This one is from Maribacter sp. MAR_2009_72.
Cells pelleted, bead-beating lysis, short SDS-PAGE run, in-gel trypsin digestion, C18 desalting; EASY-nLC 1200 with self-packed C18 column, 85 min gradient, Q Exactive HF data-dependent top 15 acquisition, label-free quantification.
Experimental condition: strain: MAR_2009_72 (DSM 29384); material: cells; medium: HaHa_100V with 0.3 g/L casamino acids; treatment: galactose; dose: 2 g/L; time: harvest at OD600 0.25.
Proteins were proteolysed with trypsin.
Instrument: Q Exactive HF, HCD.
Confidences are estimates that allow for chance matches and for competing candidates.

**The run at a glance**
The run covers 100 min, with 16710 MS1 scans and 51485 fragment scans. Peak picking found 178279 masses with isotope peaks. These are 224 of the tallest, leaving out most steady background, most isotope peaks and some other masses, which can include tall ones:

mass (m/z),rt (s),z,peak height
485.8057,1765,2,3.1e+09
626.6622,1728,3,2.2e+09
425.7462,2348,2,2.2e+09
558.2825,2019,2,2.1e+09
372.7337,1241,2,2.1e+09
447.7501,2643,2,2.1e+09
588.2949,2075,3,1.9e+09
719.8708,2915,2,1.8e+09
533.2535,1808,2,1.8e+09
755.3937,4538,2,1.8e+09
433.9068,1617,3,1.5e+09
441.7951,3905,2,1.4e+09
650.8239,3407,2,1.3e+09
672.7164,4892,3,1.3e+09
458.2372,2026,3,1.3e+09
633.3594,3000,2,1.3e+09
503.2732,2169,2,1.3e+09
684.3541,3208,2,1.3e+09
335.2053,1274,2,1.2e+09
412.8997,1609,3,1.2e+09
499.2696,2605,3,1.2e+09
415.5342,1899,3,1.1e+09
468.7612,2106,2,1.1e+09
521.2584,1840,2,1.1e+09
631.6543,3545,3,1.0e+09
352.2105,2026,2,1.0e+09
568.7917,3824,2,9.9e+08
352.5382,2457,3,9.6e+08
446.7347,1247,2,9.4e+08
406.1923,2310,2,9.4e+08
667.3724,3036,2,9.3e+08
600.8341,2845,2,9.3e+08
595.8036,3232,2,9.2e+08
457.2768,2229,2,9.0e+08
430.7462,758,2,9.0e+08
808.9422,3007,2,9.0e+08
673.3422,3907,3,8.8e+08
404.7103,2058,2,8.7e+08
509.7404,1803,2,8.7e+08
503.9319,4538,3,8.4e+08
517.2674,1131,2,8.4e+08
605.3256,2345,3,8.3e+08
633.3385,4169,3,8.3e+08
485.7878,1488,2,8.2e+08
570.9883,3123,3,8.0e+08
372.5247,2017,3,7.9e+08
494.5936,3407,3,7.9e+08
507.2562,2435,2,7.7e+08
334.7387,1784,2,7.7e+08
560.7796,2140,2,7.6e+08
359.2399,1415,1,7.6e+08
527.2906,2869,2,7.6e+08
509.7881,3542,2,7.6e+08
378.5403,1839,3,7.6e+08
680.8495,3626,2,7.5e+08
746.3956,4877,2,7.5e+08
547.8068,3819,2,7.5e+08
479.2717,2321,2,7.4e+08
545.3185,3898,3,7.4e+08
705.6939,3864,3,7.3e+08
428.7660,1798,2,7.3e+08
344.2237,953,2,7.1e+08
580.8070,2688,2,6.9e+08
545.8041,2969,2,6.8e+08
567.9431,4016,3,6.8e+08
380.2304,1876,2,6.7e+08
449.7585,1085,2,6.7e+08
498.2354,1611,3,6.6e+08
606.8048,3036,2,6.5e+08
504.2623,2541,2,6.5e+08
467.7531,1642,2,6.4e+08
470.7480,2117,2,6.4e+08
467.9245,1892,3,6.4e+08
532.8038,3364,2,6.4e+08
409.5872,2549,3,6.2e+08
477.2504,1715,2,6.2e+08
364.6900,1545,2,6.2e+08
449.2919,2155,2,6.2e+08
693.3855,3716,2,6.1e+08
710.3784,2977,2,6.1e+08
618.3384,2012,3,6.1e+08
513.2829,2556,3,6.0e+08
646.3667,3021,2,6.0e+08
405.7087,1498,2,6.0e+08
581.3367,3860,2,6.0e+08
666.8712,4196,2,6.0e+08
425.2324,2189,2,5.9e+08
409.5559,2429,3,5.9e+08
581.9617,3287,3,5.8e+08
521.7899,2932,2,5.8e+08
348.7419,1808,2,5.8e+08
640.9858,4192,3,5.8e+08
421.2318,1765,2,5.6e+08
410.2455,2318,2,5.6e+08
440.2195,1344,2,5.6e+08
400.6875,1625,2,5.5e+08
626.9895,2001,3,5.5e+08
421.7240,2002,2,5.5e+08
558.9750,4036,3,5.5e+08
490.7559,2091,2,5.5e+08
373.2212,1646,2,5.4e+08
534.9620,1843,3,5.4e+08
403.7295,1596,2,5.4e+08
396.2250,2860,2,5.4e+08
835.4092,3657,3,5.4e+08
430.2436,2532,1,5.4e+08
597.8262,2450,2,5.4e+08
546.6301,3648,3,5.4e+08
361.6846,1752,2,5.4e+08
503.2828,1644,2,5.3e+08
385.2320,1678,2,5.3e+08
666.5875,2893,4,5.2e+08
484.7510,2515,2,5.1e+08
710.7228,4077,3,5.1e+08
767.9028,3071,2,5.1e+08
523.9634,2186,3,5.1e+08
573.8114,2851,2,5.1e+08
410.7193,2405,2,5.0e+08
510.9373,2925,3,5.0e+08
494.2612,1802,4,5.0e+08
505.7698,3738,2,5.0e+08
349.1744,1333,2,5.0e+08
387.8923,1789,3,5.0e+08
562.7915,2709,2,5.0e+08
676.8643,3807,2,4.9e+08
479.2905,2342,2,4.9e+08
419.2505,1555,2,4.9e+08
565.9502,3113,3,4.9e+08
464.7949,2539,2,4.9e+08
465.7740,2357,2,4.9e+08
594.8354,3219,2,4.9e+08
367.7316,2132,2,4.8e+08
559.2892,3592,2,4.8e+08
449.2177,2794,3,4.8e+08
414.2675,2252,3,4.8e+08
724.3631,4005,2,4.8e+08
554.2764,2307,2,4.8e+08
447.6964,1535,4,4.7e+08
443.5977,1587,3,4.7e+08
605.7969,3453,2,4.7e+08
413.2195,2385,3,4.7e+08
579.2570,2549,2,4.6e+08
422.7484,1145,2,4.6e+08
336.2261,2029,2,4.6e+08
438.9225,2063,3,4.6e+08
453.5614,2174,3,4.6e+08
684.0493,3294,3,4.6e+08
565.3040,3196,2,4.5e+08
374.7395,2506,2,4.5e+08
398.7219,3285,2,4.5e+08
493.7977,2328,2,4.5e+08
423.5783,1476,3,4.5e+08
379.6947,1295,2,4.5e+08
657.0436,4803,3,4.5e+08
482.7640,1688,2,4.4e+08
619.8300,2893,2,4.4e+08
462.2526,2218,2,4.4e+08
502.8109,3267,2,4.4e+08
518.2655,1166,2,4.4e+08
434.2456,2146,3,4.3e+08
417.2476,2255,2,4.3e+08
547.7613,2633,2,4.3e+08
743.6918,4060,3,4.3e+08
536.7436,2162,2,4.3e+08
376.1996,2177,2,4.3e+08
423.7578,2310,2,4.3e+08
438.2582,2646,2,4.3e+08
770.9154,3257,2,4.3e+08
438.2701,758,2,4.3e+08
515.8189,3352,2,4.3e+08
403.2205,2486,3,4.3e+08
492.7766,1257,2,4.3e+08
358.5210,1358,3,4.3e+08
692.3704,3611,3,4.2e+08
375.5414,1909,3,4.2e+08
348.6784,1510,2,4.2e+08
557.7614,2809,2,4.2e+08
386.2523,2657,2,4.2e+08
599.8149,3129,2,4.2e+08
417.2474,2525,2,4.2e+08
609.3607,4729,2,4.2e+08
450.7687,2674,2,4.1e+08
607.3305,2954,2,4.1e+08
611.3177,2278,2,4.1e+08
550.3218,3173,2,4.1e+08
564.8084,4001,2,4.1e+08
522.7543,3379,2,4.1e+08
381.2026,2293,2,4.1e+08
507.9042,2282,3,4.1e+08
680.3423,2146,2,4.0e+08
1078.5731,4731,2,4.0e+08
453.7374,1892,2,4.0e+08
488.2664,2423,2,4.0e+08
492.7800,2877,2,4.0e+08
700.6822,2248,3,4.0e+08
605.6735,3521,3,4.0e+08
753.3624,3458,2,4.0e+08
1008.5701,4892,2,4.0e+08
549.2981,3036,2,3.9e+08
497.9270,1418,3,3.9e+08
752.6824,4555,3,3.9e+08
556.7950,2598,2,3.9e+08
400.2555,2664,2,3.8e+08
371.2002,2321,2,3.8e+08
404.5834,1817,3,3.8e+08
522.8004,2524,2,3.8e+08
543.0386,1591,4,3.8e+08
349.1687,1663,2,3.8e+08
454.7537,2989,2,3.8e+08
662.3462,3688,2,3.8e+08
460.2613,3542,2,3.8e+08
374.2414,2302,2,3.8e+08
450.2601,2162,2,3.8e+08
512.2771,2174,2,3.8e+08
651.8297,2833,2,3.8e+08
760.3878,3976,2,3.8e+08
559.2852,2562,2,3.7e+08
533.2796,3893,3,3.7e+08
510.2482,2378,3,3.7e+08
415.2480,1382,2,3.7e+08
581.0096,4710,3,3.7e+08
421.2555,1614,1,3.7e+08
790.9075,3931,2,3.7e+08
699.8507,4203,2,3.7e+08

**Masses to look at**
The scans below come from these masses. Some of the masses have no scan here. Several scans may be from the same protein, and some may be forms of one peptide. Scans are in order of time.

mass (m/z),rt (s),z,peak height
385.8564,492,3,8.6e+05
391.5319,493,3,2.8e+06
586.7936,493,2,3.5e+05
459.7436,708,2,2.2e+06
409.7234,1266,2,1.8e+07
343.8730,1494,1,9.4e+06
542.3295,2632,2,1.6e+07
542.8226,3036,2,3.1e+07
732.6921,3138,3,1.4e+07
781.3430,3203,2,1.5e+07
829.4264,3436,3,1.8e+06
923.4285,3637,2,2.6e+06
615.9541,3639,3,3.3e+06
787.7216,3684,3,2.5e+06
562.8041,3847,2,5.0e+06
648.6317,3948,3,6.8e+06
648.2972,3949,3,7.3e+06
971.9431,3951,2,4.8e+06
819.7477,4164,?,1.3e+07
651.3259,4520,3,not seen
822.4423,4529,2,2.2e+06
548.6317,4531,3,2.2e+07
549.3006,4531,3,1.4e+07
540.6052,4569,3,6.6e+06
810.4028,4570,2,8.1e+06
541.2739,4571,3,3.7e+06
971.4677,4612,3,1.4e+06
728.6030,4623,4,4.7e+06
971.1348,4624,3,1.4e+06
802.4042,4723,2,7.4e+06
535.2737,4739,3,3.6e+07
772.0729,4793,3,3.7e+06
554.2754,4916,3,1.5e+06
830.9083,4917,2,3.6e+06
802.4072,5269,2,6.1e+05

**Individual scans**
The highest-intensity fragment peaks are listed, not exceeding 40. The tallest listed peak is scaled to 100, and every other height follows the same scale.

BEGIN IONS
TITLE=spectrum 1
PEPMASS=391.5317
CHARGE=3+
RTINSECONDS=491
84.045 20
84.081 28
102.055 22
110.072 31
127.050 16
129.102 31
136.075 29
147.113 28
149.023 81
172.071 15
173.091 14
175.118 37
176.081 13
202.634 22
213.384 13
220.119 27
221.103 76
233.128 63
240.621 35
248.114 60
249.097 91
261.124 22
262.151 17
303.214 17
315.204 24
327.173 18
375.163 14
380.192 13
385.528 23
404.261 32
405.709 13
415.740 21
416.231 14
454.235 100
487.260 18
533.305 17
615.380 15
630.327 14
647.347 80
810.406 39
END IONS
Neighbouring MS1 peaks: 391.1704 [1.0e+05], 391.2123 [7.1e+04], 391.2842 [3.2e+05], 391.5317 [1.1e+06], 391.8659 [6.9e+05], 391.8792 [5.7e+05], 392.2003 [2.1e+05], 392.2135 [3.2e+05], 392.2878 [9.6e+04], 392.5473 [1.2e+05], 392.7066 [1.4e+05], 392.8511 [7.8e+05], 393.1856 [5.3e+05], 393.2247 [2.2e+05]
Fragment annotation: 454.235 is y7^2 | 249.097 is b2-NH3 | 647.347 is y5 | 233.128 is internal PY-CO | 248.114 is b2-H2O | 810.406 is y6 | 175.118 is y1 | 404.261 is y3 | 110.072 is H immonium | 136.075 is Y immonium | 84.081 is K-NH3 immonium | 385.528 is precursor-H2O^3 | 102.055 is E immonium | 202.634 is y3^2 | 261.124 is internal PY | 84.045 is E-H2O immonium | 533.305 is y4 | 303.214 is y2 | 375.163 is internal PYN | 405.709 is y6^2
First choice: QHPYNETKR (near certain, 99%)

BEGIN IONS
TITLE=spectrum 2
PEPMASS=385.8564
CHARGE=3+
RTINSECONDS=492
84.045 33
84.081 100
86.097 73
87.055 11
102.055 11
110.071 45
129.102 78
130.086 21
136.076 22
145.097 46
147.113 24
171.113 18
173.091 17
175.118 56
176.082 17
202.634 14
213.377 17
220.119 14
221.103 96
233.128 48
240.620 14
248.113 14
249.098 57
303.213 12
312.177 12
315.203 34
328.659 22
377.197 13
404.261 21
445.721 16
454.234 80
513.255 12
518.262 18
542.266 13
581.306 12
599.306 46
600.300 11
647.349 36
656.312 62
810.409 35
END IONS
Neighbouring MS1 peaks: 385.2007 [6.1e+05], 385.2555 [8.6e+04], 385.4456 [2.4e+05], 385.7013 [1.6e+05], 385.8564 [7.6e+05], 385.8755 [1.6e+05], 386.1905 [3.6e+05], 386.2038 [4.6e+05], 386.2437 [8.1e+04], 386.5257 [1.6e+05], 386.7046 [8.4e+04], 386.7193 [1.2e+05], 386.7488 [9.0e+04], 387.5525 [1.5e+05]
Relative to scan 1, this peptide measures about 17.03 Da lighter. Shared peaks include scan 1's y1, y2, y3, y3^2, y5, y6 and y7^2.
Fragment annotation: 84.081 is K-NH3 immonium | 221.103 is a2 | 454.234 is y7^2 | 249.098 is b2 | 175.118 is y1 | 110.071 is H immonium | 647.349 is y5 | 810.409 is y6 | 84.045 is a1 | 136.076 is Y immonium | 404.261 is y3 | 445.721 is y7-NH3^2 | 202.634 is y3^2 | 303.213 is y2 | 87.055 is N immonium | 102.055 is E immonium
First choice: (pyro)-QHPYNETKR (near certain, 99%)

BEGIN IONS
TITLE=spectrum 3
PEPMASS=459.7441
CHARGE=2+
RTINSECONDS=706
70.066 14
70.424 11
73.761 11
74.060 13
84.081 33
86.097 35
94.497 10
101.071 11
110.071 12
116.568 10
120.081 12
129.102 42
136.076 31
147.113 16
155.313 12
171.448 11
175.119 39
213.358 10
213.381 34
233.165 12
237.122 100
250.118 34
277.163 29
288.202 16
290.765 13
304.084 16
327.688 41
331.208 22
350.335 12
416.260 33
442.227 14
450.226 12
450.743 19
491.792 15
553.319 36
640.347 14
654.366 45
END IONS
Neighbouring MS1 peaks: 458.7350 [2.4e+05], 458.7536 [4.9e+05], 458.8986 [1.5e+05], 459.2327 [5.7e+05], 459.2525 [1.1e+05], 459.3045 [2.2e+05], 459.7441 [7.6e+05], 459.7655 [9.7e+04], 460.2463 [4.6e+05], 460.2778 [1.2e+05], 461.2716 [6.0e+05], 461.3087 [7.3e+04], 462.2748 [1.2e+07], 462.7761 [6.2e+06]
Fragment annotation: 237.122 is a2 | 654.366 is y5 | 327.688 is y5^2 | 175.119 is y1 | 553.319 is y4 | 86.097 is L/I immonium | 416.260 is y3 | 136.076 is Y immonium | 277.163 is y4^2 | 288.202 is y2 | 74.060 is a1 | 110.071 is H immonium | 101.071 is Q immonium
First choice: TYTHQLR (very likely, 90%)
Source protein: SH3 domain-containing protein (SAMN05192545_0682, A0ABY0U4K3, Maribacter dokdonensis)

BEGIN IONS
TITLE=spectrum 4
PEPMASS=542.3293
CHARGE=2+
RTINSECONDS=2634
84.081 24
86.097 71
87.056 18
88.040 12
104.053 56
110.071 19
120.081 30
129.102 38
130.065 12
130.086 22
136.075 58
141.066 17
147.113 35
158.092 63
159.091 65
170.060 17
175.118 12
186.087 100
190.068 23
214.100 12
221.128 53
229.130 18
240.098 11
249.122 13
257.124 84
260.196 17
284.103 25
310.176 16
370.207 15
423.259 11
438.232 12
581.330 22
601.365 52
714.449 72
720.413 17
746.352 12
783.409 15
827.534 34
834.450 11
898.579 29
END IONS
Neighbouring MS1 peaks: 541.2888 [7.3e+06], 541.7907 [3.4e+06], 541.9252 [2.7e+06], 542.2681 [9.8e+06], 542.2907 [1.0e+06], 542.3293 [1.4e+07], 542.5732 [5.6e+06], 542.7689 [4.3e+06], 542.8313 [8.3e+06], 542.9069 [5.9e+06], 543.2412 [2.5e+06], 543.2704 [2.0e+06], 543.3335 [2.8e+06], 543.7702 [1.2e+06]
Fragment annotation: 186.087 is b2 | 257.124 is b3 | 714.449 is y7 | 86.097 is L/I immonium | 158.092 is a2 | 601.365 is y6 | 129.102 is y1-H2O | 147.113 is y1 | 827.534 is y8 | 898.579 is y9 | 84.081 is K-NH3 immonium | 130.086 is y1-NH3 | 87.056 is a1 | 229.130 is a3 | 260.196 is y2 | 370.207 is b4 | 240.098 is b3-NH3
First choice: NAAIIGNGILK (near certain, 99%)

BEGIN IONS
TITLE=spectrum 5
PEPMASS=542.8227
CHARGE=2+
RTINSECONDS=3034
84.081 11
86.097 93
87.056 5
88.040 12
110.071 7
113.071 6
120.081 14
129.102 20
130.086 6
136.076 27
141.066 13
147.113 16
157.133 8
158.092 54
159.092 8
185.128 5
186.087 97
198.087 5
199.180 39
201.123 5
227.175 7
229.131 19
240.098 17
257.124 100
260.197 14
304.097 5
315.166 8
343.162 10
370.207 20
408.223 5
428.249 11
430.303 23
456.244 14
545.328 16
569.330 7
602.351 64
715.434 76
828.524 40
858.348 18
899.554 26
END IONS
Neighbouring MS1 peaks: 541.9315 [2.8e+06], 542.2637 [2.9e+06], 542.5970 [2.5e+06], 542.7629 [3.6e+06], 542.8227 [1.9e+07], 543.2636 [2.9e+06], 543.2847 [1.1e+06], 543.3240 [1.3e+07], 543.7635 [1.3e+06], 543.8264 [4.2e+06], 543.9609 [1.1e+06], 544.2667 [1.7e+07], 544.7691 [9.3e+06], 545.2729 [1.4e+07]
Compared with scan 4, the neutral mass is about 0.99 Da heavier. Shared peaks include scan 4's b2, b3, b4, y1 and y2. Shifted by that mass: that scan's y6 to 602.351, y7 to 715.434, y8 to 828.524, y9 to 899.554.
Fragment annotation: 257.124 is b3 | 186.087 is b2 | 86.097 is L/I immonium | 715.434 is y7 | 602.351 is y6 | 158.092 is a2 | 828.524 is y8 | 199.180 is internal II-CO | 899.554 is y9 | 430.303 is y4 | 370.207 is b4 | 129.102 is y1-H2O | 229.131 is a3 | 240.098 is b3-NH3 | 545.328 is y5 | 147.113 is y1 | 260.197 is y2 | 84.081 is K-NH3 immonium | 343.162 is internal IGN(deam)G | 157.133 is internal AI-CO | 227.175 is internal II | 130.086 is y1-NH3 | 185.128 is internal AI | 87.056 is a1
First choice: NAAIIGN(deam)GILK (near certain, 99%)

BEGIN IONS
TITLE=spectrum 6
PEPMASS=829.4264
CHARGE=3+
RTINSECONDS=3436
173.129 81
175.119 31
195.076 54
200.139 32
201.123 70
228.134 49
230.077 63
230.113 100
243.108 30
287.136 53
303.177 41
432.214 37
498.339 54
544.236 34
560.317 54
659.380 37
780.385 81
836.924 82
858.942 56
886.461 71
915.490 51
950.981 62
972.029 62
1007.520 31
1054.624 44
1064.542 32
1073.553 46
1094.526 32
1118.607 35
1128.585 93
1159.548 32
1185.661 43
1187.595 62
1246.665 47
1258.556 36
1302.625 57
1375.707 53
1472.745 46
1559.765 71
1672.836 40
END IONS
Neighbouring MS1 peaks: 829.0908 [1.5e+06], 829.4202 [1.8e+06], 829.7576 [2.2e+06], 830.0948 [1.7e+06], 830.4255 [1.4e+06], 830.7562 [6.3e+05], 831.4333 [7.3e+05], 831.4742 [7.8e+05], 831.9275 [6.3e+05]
Fragment annotation: 1128.585 is y10-NH3 | 201.123 is y2-NH3 | 230.077 is b2 | 972.029 is y17^2 | 858.942 is y15^2 | 1375.707 is y12 | 915.490 is y16^2 | 1246.665 is y11 | 544.236 is b5 | 200.139 is y2-H2O
First choice: NDSNLLINNIETTNLNDKELAK (very likely, 90%)
Probably mixed in: TQGANIEVLSGLDNGDEIVKEGAR, charge 3, m/z 829.09; its peaks: 175.119 is y1 | 230.113 is b2 | 287.136 is b3 | 303.177 is y3 | 560.317 is y5 | 659.380 is y6 | 1073.553 is y10 | 1187.595 is y11 | 1302.625 is y12 | 1472.745 is y14 | 1559.765 is y15

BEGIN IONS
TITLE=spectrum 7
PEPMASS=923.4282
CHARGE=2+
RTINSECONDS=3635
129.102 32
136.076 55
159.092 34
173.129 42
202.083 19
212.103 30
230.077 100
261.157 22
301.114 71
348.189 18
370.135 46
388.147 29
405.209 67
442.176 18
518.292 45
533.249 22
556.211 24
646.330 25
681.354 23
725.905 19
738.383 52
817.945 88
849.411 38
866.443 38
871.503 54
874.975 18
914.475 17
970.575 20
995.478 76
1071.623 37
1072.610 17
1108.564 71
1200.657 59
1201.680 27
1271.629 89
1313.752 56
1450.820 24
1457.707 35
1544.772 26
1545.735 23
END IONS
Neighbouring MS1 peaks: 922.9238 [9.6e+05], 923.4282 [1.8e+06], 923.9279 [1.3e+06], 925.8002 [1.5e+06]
Fragment annotation: 230.077 is b2 | 1271.629 is y11 | 995.478 is y9 | 301.114 is b3 | 1108.564 is y10 | 405.209 is y4 | 136.076 is Y immonium | 738.383 is y7 | 370.135 is b4-H2O | 518.292 is y5 | 849.411 is y8-NH3 | 866.443 is y8 | 1457.707 is y12 | 159.092 is W immonium | 129.102 is y1-H2O | 388.147 is b4 | 556.211 is b5-H2O | 681.354 is y6 | 261.157 is y2 | 202.083 is a2 | 348.189 is y3
First choice: NDASWYLEQGYLGSNK at M+1 (near certain, 99%)

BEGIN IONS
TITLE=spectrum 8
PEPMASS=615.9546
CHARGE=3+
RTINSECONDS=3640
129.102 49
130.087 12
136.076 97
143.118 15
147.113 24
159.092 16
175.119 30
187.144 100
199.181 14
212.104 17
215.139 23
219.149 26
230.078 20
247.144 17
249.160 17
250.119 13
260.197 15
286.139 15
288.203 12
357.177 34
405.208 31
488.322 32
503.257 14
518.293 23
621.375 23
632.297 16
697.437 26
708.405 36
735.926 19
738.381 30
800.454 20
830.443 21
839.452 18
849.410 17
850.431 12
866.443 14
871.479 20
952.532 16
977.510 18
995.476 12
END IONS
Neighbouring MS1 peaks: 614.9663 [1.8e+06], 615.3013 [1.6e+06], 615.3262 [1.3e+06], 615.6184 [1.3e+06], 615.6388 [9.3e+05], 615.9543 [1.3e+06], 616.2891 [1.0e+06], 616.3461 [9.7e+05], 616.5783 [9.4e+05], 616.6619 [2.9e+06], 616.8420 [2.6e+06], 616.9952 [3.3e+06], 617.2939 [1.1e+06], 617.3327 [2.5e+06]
Fragment annotation: 136.076 is Y immonium | 129.102 is y1-H2O | 405.208 is y4 | 738.381 is y7 | 147.113 is y1 | 518.293 is y5 | 230.078 is b2 | 849.410 is y8-NH3 | 159.092 is W immonium | 866.443 is y8 | 130.087 is y1-NH3 | 995.476 is y9
First choice: NDASWYLEQGYLGSNK at M+1 (very likely, 90%)

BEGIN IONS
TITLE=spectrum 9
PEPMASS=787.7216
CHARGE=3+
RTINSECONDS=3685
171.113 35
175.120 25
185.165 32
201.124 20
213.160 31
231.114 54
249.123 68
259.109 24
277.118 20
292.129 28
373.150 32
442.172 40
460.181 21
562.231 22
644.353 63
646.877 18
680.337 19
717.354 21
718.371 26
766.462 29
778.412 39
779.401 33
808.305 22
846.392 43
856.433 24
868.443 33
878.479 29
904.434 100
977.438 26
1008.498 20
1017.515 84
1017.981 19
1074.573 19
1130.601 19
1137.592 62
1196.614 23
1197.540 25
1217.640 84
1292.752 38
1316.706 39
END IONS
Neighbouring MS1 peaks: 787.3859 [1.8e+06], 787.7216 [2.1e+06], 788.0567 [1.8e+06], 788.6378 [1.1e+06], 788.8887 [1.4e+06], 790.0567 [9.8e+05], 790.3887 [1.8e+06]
Fragment annotation: 904.434 is y8 | 1217.640 is y11 | 1017.515 is y9 | 249.123 is a2 | 1316.706 is y12 | 171.113 is internal LG | 868.443 is y15^2 | 373.150 is b3-H2O | 292.129 is internal YQ | 718.371 is y6 | 259.109 is b2-H2O | 460.181 is b4-H2O | 277.118 is b2 | 201.124 is internal SI | 1130.601 is y10
First choice: EFNSFYQQVSILGEENEAKK at M+1 (very likely, 90%)

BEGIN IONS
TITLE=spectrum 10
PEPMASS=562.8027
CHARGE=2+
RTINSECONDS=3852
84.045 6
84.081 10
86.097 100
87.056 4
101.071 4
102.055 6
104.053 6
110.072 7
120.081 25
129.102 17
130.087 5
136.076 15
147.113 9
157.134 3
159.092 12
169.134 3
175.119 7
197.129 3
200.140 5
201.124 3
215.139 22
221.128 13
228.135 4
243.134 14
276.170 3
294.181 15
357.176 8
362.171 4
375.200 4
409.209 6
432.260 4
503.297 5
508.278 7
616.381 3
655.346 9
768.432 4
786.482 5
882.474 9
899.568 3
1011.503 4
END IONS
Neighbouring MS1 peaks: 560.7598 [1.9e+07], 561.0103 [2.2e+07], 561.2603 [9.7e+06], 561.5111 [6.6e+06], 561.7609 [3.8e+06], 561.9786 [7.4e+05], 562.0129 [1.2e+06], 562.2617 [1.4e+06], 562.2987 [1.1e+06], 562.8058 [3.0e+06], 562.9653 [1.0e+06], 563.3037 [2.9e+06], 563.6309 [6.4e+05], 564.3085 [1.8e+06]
Fragment annotation: 86.097 is L/I immonium | 120.081 is F immonium | 215.139 is a2 | 129.102 is y1-H2O | 294.181 is y2 | 243.134 is b2 | 84.081 is K-NH3 immonium | 655.346 is y5 | 882.474 is y7 | 147.113 is y1 | 357.176 is b3 | 508.278 is y4 | 409.209 is y3 | 84.045 is E-H2O immonium | 102.055 is E immonium | 130.087 is y1-NH3 | 200.140 is internal NL-CO | 375.200 is internal NLF | 228.135 is internal NL | 362.171 is internal FVD | 87.056 is N immonium | 768.432 is y6 | 276.170 is y2-H2O
First choice: IENLFVDFK (near certain, 99%)

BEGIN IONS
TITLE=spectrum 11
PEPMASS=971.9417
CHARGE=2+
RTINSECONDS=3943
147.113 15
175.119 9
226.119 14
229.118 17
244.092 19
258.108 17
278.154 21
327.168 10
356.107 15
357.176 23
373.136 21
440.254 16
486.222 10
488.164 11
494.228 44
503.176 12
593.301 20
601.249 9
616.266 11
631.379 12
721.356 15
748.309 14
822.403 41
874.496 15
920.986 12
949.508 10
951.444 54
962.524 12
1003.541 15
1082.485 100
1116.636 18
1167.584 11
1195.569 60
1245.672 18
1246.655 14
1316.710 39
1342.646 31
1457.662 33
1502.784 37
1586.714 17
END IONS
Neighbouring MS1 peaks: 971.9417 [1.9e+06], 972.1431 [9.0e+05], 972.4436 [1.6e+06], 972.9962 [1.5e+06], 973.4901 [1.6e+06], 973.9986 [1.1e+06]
Fragment annotation: 1082.485 is y9 | 1195.569 is y10 | 951.444 is y8 | 494.228 is y4 | 822.403 is y7 | 1457.662 is y12 | 1342.646 is y11 | 357.176 is b3 | 278.154 is y2 | 373.136 is internal DQE | 593.301 is y5 | 244.092 is internal DQ | 229.118 is b2 | 1586.714 is y13 | 258.108 is internal QE | 147.113 is y1 | 721.356 is y6 | 748.309 is b6 | 488.164 is internal DQED | 486.222 is b4 | 601.249 is b5
First choice: LDQEDFLMETQVSEMK (near certain, 99%)

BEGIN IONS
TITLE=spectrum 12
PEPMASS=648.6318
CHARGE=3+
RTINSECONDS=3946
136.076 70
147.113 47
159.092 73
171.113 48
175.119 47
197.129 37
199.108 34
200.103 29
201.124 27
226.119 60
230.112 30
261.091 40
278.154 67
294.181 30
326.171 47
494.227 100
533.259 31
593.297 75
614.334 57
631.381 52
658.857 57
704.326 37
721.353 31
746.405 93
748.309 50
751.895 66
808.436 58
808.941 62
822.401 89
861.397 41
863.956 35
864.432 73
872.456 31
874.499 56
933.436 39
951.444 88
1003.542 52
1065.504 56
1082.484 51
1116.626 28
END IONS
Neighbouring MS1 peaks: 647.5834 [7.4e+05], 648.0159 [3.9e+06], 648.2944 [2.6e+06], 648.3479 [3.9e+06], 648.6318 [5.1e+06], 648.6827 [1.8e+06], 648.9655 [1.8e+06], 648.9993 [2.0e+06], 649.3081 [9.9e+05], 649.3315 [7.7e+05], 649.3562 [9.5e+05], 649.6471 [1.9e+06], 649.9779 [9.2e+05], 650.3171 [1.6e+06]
Fragment annotation: 494.227 is y4 | 822.401 is y7 | 951.444 is y8 | 593.297 is y5 | 278.154 is y2 | 1082.484 is y9 | 748.309 is b6 | 147.113 is y1 | 861.397 is b7 | 933.436 is y8-H2O | 704.326 is y6-NH3 | 721.353 is y6 | 201.124 is a2
First choice: LDQEDFLMETQVSEMK at M+1 (near certain, 99%)

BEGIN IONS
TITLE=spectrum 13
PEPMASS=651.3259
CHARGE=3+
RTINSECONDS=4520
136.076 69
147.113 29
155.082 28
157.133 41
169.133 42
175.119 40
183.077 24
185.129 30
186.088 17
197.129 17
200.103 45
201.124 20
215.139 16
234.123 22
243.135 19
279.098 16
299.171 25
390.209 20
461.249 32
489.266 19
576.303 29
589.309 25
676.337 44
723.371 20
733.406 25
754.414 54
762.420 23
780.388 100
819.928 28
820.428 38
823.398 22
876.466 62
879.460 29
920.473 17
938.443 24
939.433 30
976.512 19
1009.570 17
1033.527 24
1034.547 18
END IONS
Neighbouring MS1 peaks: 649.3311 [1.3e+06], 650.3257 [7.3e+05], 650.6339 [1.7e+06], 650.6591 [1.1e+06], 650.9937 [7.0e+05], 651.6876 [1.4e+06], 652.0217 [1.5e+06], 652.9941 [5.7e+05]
Fragment annotation: 780.388 is y7 | 879.460 is y8 | 147.113 is y1 | 576.303 is y5 | 1033.527 is y10 | 723.371 is y6 | 976.512 is y9 | 489.266 is y4
First choice: NNGLEFLEGPVGFSNLDK at M+2 (likely, 65%); else NN(deam)GLEFLEGPVGFSNLDK at M+1 (long shot, 20%); else something unlisted (long shot, 15%)

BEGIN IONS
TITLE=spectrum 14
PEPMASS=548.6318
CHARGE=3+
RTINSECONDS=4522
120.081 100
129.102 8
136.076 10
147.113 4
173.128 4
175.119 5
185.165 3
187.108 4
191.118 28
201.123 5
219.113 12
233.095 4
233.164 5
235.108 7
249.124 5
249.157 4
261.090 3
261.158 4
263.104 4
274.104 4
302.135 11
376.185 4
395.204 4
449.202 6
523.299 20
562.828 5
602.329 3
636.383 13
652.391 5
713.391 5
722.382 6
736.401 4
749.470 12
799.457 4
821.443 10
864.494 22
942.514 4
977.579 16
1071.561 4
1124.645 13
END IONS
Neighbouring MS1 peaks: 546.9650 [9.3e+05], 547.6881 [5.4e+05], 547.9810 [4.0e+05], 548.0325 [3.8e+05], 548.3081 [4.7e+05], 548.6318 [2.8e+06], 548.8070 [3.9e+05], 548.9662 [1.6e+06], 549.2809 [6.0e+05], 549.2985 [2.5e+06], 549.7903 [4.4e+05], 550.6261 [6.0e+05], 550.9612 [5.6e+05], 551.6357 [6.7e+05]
Fragment annotation: 120.081 is F immonium | 191.118 is a2 | 864.494 is y7 | 523.299 is y4 | 977.579 is y8 | 636.383 is y5 | 1124.645 is y9 | 219.113 is b2 | 749.470 is y6 | 302.135 is internal SDV | 136.076 is Y immonium | 129.102 is y1-H2O | 449.202 is internal SDVF | 562.828 is y9^2 | 233.164 is internal FI-CO | 713.391 is y12^2 | 376.185 is internal FID | 147.113 is y1 | 261.158 is internal FI | 274.104 is internal ASD
First choice: FASDVFIDLLGYRK (near certain, 99%)

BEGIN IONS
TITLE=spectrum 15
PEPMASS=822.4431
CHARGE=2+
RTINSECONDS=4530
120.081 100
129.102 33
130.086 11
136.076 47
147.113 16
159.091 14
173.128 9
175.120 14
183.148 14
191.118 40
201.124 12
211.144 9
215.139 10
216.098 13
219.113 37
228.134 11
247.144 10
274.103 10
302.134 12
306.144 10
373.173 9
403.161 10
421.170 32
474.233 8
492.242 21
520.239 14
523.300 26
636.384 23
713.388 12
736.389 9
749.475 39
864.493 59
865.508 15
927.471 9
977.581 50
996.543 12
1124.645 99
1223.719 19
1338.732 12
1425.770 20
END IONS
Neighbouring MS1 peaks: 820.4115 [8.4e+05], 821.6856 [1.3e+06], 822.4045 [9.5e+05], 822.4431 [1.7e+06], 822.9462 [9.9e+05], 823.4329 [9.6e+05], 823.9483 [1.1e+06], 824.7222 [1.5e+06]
The same neutral mass as scan 14, at another charge and at about the same time. Shared peaks include that scan's y1, y4, y5, y6, y7, y8, y9 and y12^2.
Fragment annotation: 120.081 is F immonium | 1124.645 is y9 | 864.493 is y7 | 977.581 is y8 | 136.076 is Y immonium | 191.118 is a2 | 749.475 is y6 | 219.113 is b2 | 129.102 is y1-H2O | 421.170 is b4 | 523.300 is y4 | 636.384 is y5 | 492.242 is a5 | 1425.770 is y12 | 1223.719 is y10 | 147.113 is y1 | 520.239 is b5 | 1338.732 is y11 | 713.388 is y12^2 | 302.134 is internal SDV | 130.086 is y1-NH3 | 247.144 is internal VF | 274.103 is internal ASD | 403.161 is b4-H2O | 306.144 is b3 | 373.173 is internal ASDV
First choice: FASDVFIDLLGYRK (near certain, 99%)

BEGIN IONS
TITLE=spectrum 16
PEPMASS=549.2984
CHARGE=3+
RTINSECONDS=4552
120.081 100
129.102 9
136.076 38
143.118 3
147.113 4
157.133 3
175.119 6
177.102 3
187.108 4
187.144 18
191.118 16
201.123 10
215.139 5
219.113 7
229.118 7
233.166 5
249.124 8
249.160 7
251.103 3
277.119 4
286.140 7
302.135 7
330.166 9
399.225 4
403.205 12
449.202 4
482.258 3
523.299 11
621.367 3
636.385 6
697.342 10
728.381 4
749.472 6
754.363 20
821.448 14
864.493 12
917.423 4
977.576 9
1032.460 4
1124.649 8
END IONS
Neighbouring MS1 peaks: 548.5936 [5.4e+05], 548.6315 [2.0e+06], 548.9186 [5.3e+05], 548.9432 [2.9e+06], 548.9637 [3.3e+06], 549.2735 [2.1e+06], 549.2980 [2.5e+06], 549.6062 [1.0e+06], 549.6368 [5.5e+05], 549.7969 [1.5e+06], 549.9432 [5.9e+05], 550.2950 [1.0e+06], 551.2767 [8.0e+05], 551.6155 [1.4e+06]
Fragment annotation: 120.081 is F immonium | 136.076 is Y immonium | 191.118 is a2 | 864.493 is y7 | 523.299 is y4 | 201.123 is internal ID-CO | 129.102 is y1-H2O | 977.576 is y8 | 1124.649 is y9 | 302.135 is internal SDV | 219.113 is b2 | 229.118 is internal ID | 636.385 is y5 | 749.472 is y6 | 449.202 is internal SDVF | 399.225 is internal DLLG | 147.113 is y1
First choice: FASDVFIDLLGYRK at M+2 (near certain, 99%)

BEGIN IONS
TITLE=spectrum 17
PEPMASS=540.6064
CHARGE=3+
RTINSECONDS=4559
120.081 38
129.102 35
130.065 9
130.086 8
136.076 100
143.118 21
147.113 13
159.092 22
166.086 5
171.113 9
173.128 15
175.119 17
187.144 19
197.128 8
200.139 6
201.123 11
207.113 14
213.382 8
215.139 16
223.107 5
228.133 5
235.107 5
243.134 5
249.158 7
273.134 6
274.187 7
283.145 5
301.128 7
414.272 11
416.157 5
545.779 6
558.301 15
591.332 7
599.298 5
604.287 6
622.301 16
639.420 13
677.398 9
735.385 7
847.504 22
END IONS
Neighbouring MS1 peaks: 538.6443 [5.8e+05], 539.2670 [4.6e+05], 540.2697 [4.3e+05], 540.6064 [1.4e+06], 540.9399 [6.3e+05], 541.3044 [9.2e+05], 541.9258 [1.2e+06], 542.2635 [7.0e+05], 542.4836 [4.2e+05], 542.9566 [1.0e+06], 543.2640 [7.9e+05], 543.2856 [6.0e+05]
Fragment annotation: 159.092 is W immonium | 143.118 is a2 | 175.119 is y1 | 622.301 is y6 | 558.301 is y6-CH4SO | 171.113 is b2 | 735.385 is y7 | 604.287 is y6-H2O | 283.145 is y5^2
First choice: GLNWDLWLGTAAM(ox)R (very likely, 90%)

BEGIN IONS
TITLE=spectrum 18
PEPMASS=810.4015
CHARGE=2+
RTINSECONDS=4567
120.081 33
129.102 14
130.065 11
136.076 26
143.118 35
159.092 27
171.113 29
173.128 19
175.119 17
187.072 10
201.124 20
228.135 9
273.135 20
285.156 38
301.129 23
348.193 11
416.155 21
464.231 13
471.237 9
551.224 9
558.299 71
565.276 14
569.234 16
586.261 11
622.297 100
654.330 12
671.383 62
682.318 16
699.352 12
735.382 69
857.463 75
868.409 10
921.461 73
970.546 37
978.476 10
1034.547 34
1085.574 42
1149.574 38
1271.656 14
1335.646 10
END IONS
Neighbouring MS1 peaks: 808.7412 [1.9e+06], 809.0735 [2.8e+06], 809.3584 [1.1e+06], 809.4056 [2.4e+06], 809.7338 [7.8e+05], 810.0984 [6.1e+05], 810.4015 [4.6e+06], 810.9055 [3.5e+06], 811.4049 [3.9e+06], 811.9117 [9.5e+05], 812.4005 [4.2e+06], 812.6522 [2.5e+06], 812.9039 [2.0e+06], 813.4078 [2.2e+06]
Same neutral mass as scan 17, at another charge and at about the same time. Recurring here: that scan's b2, y1, y6 and y7.
Fragment annotation: 622.297 is y6 | 857.463 is y8-CH4SO | 921.461 is y8 | 558.299 is y6-CH4SO | 735.382 is y7 | 671.383 is y7-CH4SO | 1085.574 is y10-CH4SO | 1149.574 is y10 | 285.156 is b3 | 970.546 is y9-CH4SO | 143.118 is a2 | 1034.547 is y9 | 171.113 is b2 | 159.092 is W immonium | 301.129 is internal NW | 416.155 is internal NWD | 273.135 is internal NW-CO | 175.119 is y1 | 569.234 is b5-NH3 | 682.318 is b6-NH3 | 1271.656 is y11-CH4SO | 565.276 is y5 | 464.231 is y4 | 699.352 is b6 | 586.261 is b5 | 1335.646 is y11 | 471.237 is b4 | 228.135 is internal LN
First choice: GLNWDLWLGTAAM(ox)R (near certain, 99%)

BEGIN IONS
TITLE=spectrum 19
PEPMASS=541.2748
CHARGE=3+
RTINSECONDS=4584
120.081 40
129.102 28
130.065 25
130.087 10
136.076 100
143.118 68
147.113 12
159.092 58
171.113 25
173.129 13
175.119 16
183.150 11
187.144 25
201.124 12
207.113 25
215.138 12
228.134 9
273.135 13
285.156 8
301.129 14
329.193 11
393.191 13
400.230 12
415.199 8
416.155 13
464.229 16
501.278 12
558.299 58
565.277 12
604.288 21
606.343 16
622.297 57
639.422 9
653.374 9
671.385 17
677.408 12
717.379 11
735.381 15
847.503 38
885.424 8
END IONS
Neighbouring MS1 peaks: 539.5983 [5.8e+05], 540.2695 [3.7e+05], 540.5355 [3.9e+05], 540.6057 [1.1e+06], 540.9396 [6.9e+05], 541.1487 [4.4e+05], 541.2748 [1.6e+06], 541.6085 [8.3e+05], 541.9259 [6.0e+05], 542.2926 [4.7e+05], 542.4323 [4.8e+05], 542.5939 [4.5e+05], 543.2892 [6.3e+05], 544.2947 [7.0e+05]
Fragment annotation: 143.118 is a2 | 159.092 is W immonium | 558.299 is y6-CH4SO | 622.297 is y6 | 171.113 is b2 | 604.288 is y6-H2O | 671.385 is y7-CH4SO | 464.229 is y4 | 175.119 is y1 | 735.381 is y7 | 416.155 is internal NWD | 393.191 is y3 | 501.278 is y5-CH4SO | 565.277 is y5 | 400.230 is y4-CH4SO | 329.193 is y3-CH4SO | 415.199 is internal WDL | 285.156 is b3 | 885.424 is b7
First choice: GLNWDLWLGTAAM(ox)R at M+2 (near certain, 99%)

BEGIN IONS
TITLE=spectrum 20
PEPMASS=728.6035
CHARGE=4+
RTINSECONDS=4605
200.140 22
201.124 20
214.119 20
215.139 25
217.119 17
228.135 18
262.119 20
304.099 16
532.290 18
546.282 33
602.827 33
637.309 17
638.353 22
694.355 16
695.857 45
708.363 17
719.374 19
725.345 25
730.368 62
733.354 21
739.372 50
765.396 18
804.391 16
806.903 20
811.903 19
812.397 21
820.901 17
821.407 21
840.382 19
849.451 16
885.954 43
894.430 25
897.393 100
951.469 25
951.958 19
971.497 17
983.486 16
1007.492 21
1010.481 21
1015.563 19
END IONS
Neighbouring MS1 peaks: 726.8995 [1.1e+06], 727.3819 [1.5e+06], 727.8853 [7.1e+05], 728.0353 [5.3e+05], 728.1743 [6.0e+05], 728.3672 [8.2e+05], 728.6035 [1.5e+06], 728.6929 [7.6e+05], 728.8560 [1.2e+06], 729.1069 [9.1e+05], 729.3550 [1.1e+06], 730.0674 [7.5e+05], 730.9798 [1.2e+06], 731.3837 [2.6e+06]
Fragment annotation: 897.393 is y8 | 730.368 is b13-H2O^2 | 739.372 is b13^2 | 695.857 is b12^2 | 546.282 is b9^2 | 602.827 is b10^2 | 725.345 is y6 | 951.469 is b16^2 | 894.430 is b15^2 | 638.353 is b11^2 | 200.140 is internal NL-CO | 812.397 is b14-NH3^2 | 821.407 is b14^2+i | 1010.481 is y9 | 262.119 is internal FN | 811.903 is b14-H2O^2 | 840.382 is y7 | 228.135 is internal NL | 637.309 is b5 | 820.901 is b14^2 | 849.451 is b7
First choice: RIDDHVLQNLADSYFNIGDYTNAEK (near certain, 99%)

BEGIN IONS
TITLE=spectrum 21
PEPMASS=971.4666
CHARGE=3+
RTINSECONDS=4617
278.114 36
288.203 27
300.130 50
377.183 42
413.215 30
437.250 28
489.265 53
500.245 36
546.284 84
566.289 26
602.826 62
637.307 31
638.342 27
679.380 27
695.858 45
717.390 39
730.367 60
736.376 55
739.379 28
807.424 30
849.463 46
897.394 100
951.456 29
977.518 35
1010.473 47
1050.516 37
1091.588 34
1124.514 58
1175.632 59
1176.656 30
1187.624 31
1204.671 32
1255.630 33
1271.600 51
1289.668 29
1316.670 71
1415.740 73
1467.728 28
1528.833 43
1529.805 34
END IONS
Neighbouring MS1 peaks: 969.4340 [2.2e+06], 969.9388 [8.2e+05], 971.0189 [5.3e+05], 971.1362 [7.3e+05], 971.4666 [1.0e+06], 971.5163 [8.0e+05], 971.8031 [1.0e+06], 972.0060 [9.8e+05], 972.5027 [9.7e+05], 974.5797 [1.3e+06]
Fragment annotation: 897.394 is y8 | 546.284 is b9^2 | 602.826 is b10^2 | 730.367 is b13-H2O^2 | 1124.514 is y10 | 736.376 is b6 | 489.265 is b8^2 | 1271.600 is y11 | 1010.473 is y9 | 849.463 is b7 | 695.858 is b12^2 | 500.245 is b4 | 977.518 is b8 | 637.307 is b5 | 1187.624 is b10-NH3 | 951.456 is b16^2 | 739.379 is b13^2 | 638.342 is b11^2
First choice: RIDDHVLQNLADSYFNIGDYTNAEK at M+1 (near certain, 99%)

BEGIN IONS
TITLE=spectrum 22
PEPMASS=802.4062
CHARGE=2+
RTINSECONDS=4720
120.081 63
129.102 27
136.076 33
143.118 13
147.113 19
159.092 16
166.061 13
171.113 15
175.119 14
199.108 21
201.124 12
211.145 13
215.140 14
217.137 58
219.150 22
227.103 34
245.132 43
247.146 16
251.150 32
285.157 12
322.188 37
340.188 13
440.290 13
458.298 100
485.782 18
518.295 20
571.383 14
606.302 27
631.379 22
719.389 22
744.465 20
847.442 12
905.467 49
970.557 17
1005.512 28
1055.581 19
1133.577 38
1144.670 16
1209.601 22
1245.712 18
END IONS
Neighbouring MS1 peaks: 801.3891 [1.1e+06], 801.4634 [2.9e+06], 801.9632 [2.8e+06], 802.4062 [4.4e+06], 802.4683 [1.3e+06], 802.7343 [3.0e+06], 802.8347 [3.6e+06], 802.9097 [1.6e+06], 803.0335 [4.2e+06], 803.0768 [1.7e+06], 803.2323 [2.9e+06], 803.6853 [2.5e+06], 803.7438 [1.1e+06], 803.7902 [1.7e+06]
Relative to scan 18, the neutral mass is about 15.99 Da lighter. Recurring here: that scan's b2, b3 and y1. Shifted by that mass: that scan's y6 to 606.302, y7 to 719.389, y8 to 905.467, y10 to 1133.577.
Fragment annotation: 905.467 is y8 | 1133.577 is y10 | 606.302 is y6 | 719.389 is y7 | 1209.601 is b11-H2O | 159.092 is W immonium | 171.113 is b2 | 175.119 is y1 | 143.118 is a2 | 285.157 is b3
First choice: GLNWDLWLGTAAMR (near certain, 99%)

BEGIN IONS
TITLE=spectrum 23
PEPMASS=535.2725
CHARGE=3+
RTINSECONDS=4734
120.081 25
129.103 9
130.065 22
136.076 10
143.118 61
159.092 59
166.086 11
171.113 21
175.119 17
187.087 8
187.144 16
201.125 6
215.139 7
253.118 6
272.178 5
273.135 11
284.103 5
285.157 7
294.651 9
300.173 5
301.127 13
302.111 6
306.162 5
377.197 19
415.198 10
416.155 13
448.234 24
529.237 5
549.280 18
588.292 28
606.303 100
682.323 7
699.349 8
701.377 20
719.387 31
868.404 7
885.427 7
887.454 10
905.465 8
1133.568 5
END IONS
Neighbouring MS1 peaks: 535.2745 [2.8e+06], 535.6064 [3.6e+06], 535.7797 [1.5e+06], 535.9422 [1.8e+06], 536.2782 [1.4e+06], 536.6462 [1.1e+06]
The same neutral mass as scan 22, in a different charge state and at about the same time. The peaks in common include that scan's b2, b3, y1, y6, y7, y8 and y10.
Fragment annotation: 606.303 is y6 | 143.118 is a2 | 159.092 is W immonium | 719.387 is y7 | 588.292 is y6-H2O | 448.234 is y4 | 171.113 is b2 | 701.377 is y7-H2O | 377.197 is y3 | 549.280 is y5 | 175.119 is y1 | 416.155 is internal NWD | 301.127 is internal NW | 273.135 is internal NW-CO | 887.454 is y8-H2O | 415.198 is internal WDL | 294.651 is y6-H2O^2 | 699.349 is b6 | 905.465 is y8 | 885.427 is b7 | 868.404 is b7-NH3 | 285.157 is b3 | 682.323 is b6-NH3 | 302.111 is internal WD | 306.162 is y2 | 529.237 is internal LNWD | 300.173 is internal LW | 272.178 is internal LW-CO | 1133.568 is y10
First choice: GLNWDLWLGTAAMR (near certain, 99%)

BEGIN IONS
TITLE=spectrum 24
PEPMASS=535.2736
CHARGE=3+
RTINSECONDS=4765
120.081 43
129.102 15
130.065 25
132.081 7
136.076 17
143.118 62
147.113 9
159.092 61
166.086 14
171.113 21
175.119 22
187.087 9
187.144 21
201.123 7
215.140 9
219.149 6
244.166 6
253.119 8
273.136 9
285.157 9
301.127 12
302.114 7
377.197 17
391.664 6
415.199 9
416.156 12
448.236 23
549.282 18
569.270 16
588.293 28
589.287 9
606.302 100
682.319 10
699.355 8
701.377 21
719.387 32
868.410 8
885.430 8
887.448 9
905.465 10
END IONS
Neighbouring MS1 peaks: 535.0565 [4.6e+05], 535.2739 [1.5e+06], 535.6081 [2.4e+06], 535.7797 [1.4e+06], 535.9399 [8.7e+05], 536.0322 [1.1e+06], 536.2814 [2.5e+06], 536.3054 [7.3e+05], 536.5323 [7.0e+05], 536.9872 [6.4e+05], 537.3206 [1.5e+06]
The same neutral mass as scan 22, in a different charge state. The peaks in common include scan 22's b2, b3, y1, y6, y7 and y8.
Fragment annotation: 606.302 is y6 | 143.118 is a2 | 159.092 is W immonium | 719.387 is y7 | 588.293 is y6-H2O | 448.236 is y4 | 175.119 is y1 | 701.377 is y7-H2O | 171.113 is b2 | 549.282 is y5 | 377.197 is y3 | 416.156 is internal NWD | 905.465 is y8 | 682.319 is b6-NH3 | 285.157 is b3 | 887.448 is y8-H2O | 415.199 is internal WDL | 699.355 is b6 | 885.430 is b7 | 302.114 is internal WD
First choice: GLNWDLWLGTAAMR (near certain, 99%)

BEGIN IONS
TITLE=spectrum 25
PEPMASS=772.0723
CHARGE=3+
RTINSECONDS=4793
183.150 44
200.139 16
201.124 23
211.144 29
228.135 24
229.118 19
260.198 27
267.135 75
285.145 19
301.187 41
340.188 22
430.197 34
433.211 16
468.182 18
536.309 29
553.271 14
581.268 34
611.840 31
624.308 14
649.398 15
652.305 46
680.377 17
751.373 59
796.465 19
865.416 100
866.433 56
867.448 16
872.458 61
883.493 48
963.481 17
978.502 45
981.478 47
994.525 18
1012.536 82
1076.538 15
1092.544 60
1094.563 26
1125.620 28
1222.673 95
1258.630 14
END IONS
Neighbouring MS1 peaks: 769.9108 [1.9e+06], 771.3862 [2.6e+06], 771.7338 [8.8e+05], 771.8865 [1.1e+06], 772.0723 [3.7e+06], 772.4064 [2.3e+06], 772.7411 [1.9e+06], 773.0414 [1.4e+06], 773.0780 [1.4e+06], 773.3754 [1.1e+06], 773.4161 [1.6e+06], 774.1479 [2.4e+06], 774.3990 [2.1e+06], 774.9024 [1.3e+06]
Fragment annotation: 865.416 is b9 | 1222.673 is y10 | 1012.536 is y8 | 1092.544 is b11 | 751.373 is b8 | 883.493 is y7 | 652.305 is b7 | 978.502 is b10 | 183.150 is internal PL-CO | 581.268 is b6 | 611.840 is y10^2 | 536.309 is y4 | 211.144 is internal PL | 1125.620 is y9 | 260.198 is y2 | 228.135 is internal NL | 340.188 is internal PLE | 796.465 is y6 | 994.525 is y8-H2O | 468.182 is b5 | 200.139 is internal NL-CO | 433.211 is b9^2 | 649.398 is y5 | 624.308 is a7 | 553.271 is a6
First choice: SGEGHIAVNLNPLESFIFELK (near certain, 99%)

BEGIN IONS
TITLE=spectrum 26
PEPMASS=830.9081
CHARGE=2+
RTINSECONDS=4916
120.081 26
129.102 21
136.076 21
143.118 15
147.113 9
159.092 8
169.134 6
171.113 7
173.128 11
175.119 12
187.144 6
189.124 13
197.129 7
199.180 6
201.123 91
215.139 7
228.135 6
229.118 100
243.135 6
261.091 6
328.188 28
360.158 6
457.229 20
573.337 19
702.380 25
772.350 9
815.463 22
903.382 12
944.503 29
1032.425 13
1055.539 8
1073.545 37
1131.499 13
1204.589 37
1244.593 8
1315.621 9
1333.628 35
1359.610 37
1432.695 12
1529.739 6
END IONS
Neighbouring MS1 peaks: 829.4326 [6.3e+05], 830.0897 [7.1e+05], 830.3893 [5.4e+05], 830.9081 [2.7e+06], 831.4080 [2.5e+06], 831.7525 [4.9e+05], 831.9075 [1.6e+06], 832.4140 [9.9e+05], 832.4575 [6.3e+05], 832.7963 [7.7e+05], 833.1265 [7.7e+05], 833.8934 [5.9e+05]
Fragment annotation: 229.118 is b2 | 201.123 is a2 | 1204.589 is y10 | 1073.545 is y9 | 1359.610 is b11 | 1333.628 is y11 | 944.503 is y8 | 328.188 is b3 | 702.380 is y6 | 815.463 is y7 | 457.229 is b4 | 573.337 is y5 | 189.124 is y2 | 1432.695 is y12 | 1315.621 is y11-H2O | 1055.539 is y9-H2O | 1244.593 is b10 | 171.113 is y2-H2O | 215.139 is internal EI-CO | 261.091 is internal EM | 243.135 is internal EI | 360.158 is internal VEM
First choice: DIVEMEEIERDLGI (near certain, 99%)

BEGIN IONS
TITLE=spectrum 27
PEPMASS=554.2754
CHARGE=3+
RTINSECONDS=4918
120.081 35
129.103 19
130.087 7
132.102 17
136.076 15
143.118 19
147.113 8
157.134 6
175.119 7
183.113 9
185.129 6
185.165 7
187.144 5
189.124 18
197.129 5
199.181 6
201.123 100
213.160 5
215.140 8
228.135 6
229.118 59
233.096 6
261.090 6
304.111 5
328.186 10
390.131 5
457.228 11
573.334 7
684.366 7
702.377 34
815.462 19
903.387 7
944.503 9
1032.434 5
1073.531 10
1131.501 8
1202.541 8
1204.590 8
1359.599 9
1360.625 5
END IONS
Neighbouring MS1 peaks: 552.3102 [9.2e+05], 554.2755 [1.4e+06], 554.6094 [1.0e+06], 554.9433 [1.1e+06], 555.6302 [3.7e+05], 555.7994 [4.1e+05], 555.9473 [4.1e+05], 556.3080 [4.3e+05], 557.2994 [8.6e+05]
The same neutral mass as scan 26, in a different charge state and at about the same time. Shared peaks include that scan's b4, b11, y2, y5, y6, y7, y8 and y10.
Fragment annotation: 201.123 is a2 | 229.118 is b2 | 702.377 is y6 | 815.462 is y7 | 189.124 is y2 | 132.102 is y1 | 457.228 is b4 | 328.186 is b3 | 944.503 is y8 | 1359.599 is b11 | 1204.590 is y10 | 684.366 is y6-H2O | 573.334 is y5 | 185.165 is internal IV-CO | 261.090 is internal EM | 233.096 is internal EM-CO | 213.160 is internal IV | 390.131 is internal EME
First choice: DIVEMEEIERDLGI (near certain, 99%)

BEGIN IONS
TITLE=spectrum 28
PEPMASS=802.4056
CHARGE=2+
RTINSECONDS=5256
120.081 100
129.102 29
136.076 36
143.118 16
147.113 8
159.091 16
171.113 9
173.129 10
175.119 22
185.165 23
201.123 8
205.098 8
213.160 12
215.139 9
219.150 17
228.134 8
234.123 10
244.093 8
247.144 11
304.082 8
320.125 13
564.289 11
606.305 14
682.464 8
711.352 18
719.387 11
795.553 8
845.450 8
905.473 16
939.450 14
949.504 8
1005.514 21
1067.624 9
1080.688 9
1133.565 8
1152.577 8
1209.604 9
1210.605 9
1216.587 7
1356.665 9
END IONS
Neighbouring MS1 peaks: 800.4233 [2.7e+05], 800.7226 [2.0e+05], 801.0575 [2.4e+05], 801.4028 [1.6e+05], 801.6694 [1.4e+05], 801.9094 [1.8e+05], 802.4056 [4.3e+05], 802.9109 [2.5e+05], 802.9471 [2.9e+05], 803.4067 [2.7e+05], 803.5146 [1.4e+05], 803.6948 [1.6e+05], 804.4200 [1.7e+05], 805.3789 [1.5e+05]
The same neutral mass as scan 23, in a different charge state, but 9 min later. Recurring here: that scan's b2, y1, y6, y7, y8 and y10.
Fragment annotation: 175.119 is y1 | 905.473 is y8 | 159.091 is W immonium | 143.118 is a2 | 606.305 is y6 | 719.387 is y7 | 171.113 is b2 | 1210.605 is b11-NH3 | 1209.604 is b11-H2O | 1133.565 is y10
First choice: GLNWDLWLGTAAMR (very likely, 90%)

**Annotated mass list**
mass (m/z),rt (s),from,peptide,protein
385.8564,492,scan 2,(pyro)-QHPYNETKR,-
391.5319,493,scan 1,QHPYNETKR,-
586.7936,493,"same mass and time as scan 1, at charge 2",QHPYNETKR,-
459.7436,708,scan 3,TYTHQLR,SH3 domain-containing protein (A0ABY0U4K3)
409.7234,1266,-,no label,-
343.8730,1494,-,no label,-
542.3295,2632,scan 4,NAAIIGNGILK,-
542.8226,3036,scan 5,NAAIIGN(deam)GILK,-
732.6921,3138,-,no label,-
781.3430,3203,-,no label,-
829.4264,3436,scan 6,NDSNLLINNIETTNLNDKELAK,-
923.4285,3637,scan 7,NDASWYLEQGYLGSNK at M+1,-
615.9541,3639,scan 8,NDASWYLEQGYLGSNK at M+1,-
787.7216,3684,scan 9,EFNSFYQQVSILGEENEAKK at M+1,-
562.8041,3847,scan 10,IENLFVDFK,-
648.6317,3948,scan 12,LDQEDFLMETQVSEMK at M+1,-
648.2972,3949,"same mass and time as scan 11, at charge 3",LDQEDFLMETQVSEMK,-
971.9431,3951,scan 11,LDQEDFLMETQVSEMK,-
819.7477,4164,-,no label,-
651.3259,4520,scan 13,NNGLEFLEGPVGFSNLDK at M+2 (uncertain),-
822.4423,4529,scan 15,FASDVFIDLLGYRK,-
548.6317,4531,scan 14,FASDVFIDLLGYRK,-
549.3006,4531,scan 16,FASDVFIDLLGYRK at M+2,-
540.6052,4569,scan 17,GLNWDLWLGTAAM(ox)R,-
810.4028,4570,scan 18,GLNWDLWLGTAAM(ox)R,-
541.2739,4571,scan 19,GLNWDLWLGTAAM(ox)R at M+2,-
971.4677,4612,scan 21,RIDDHVLQNLADSYFNIGDYTNAEK at M+1,-
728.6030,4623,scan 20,RIDDHVLQNLADSYFNIGDYTNAEK,-
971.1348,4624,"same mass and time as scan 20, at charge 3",RIDDHVLQNLADSYFNIGDYTNAEK,-
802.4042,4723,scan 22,GLNWDLWLGTAAMR,-
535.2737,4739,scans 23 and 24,GLNWDLWLGTAAMR,-
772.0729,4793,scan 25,SGEGHIAVNLNPLESFIFELK,-
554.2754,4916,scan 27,DIVEMEEIERDLGI,-
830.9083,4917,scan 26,DIVEMEEIERDLGI,-
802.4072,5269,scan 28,GLNWDLWLGTAAMR,-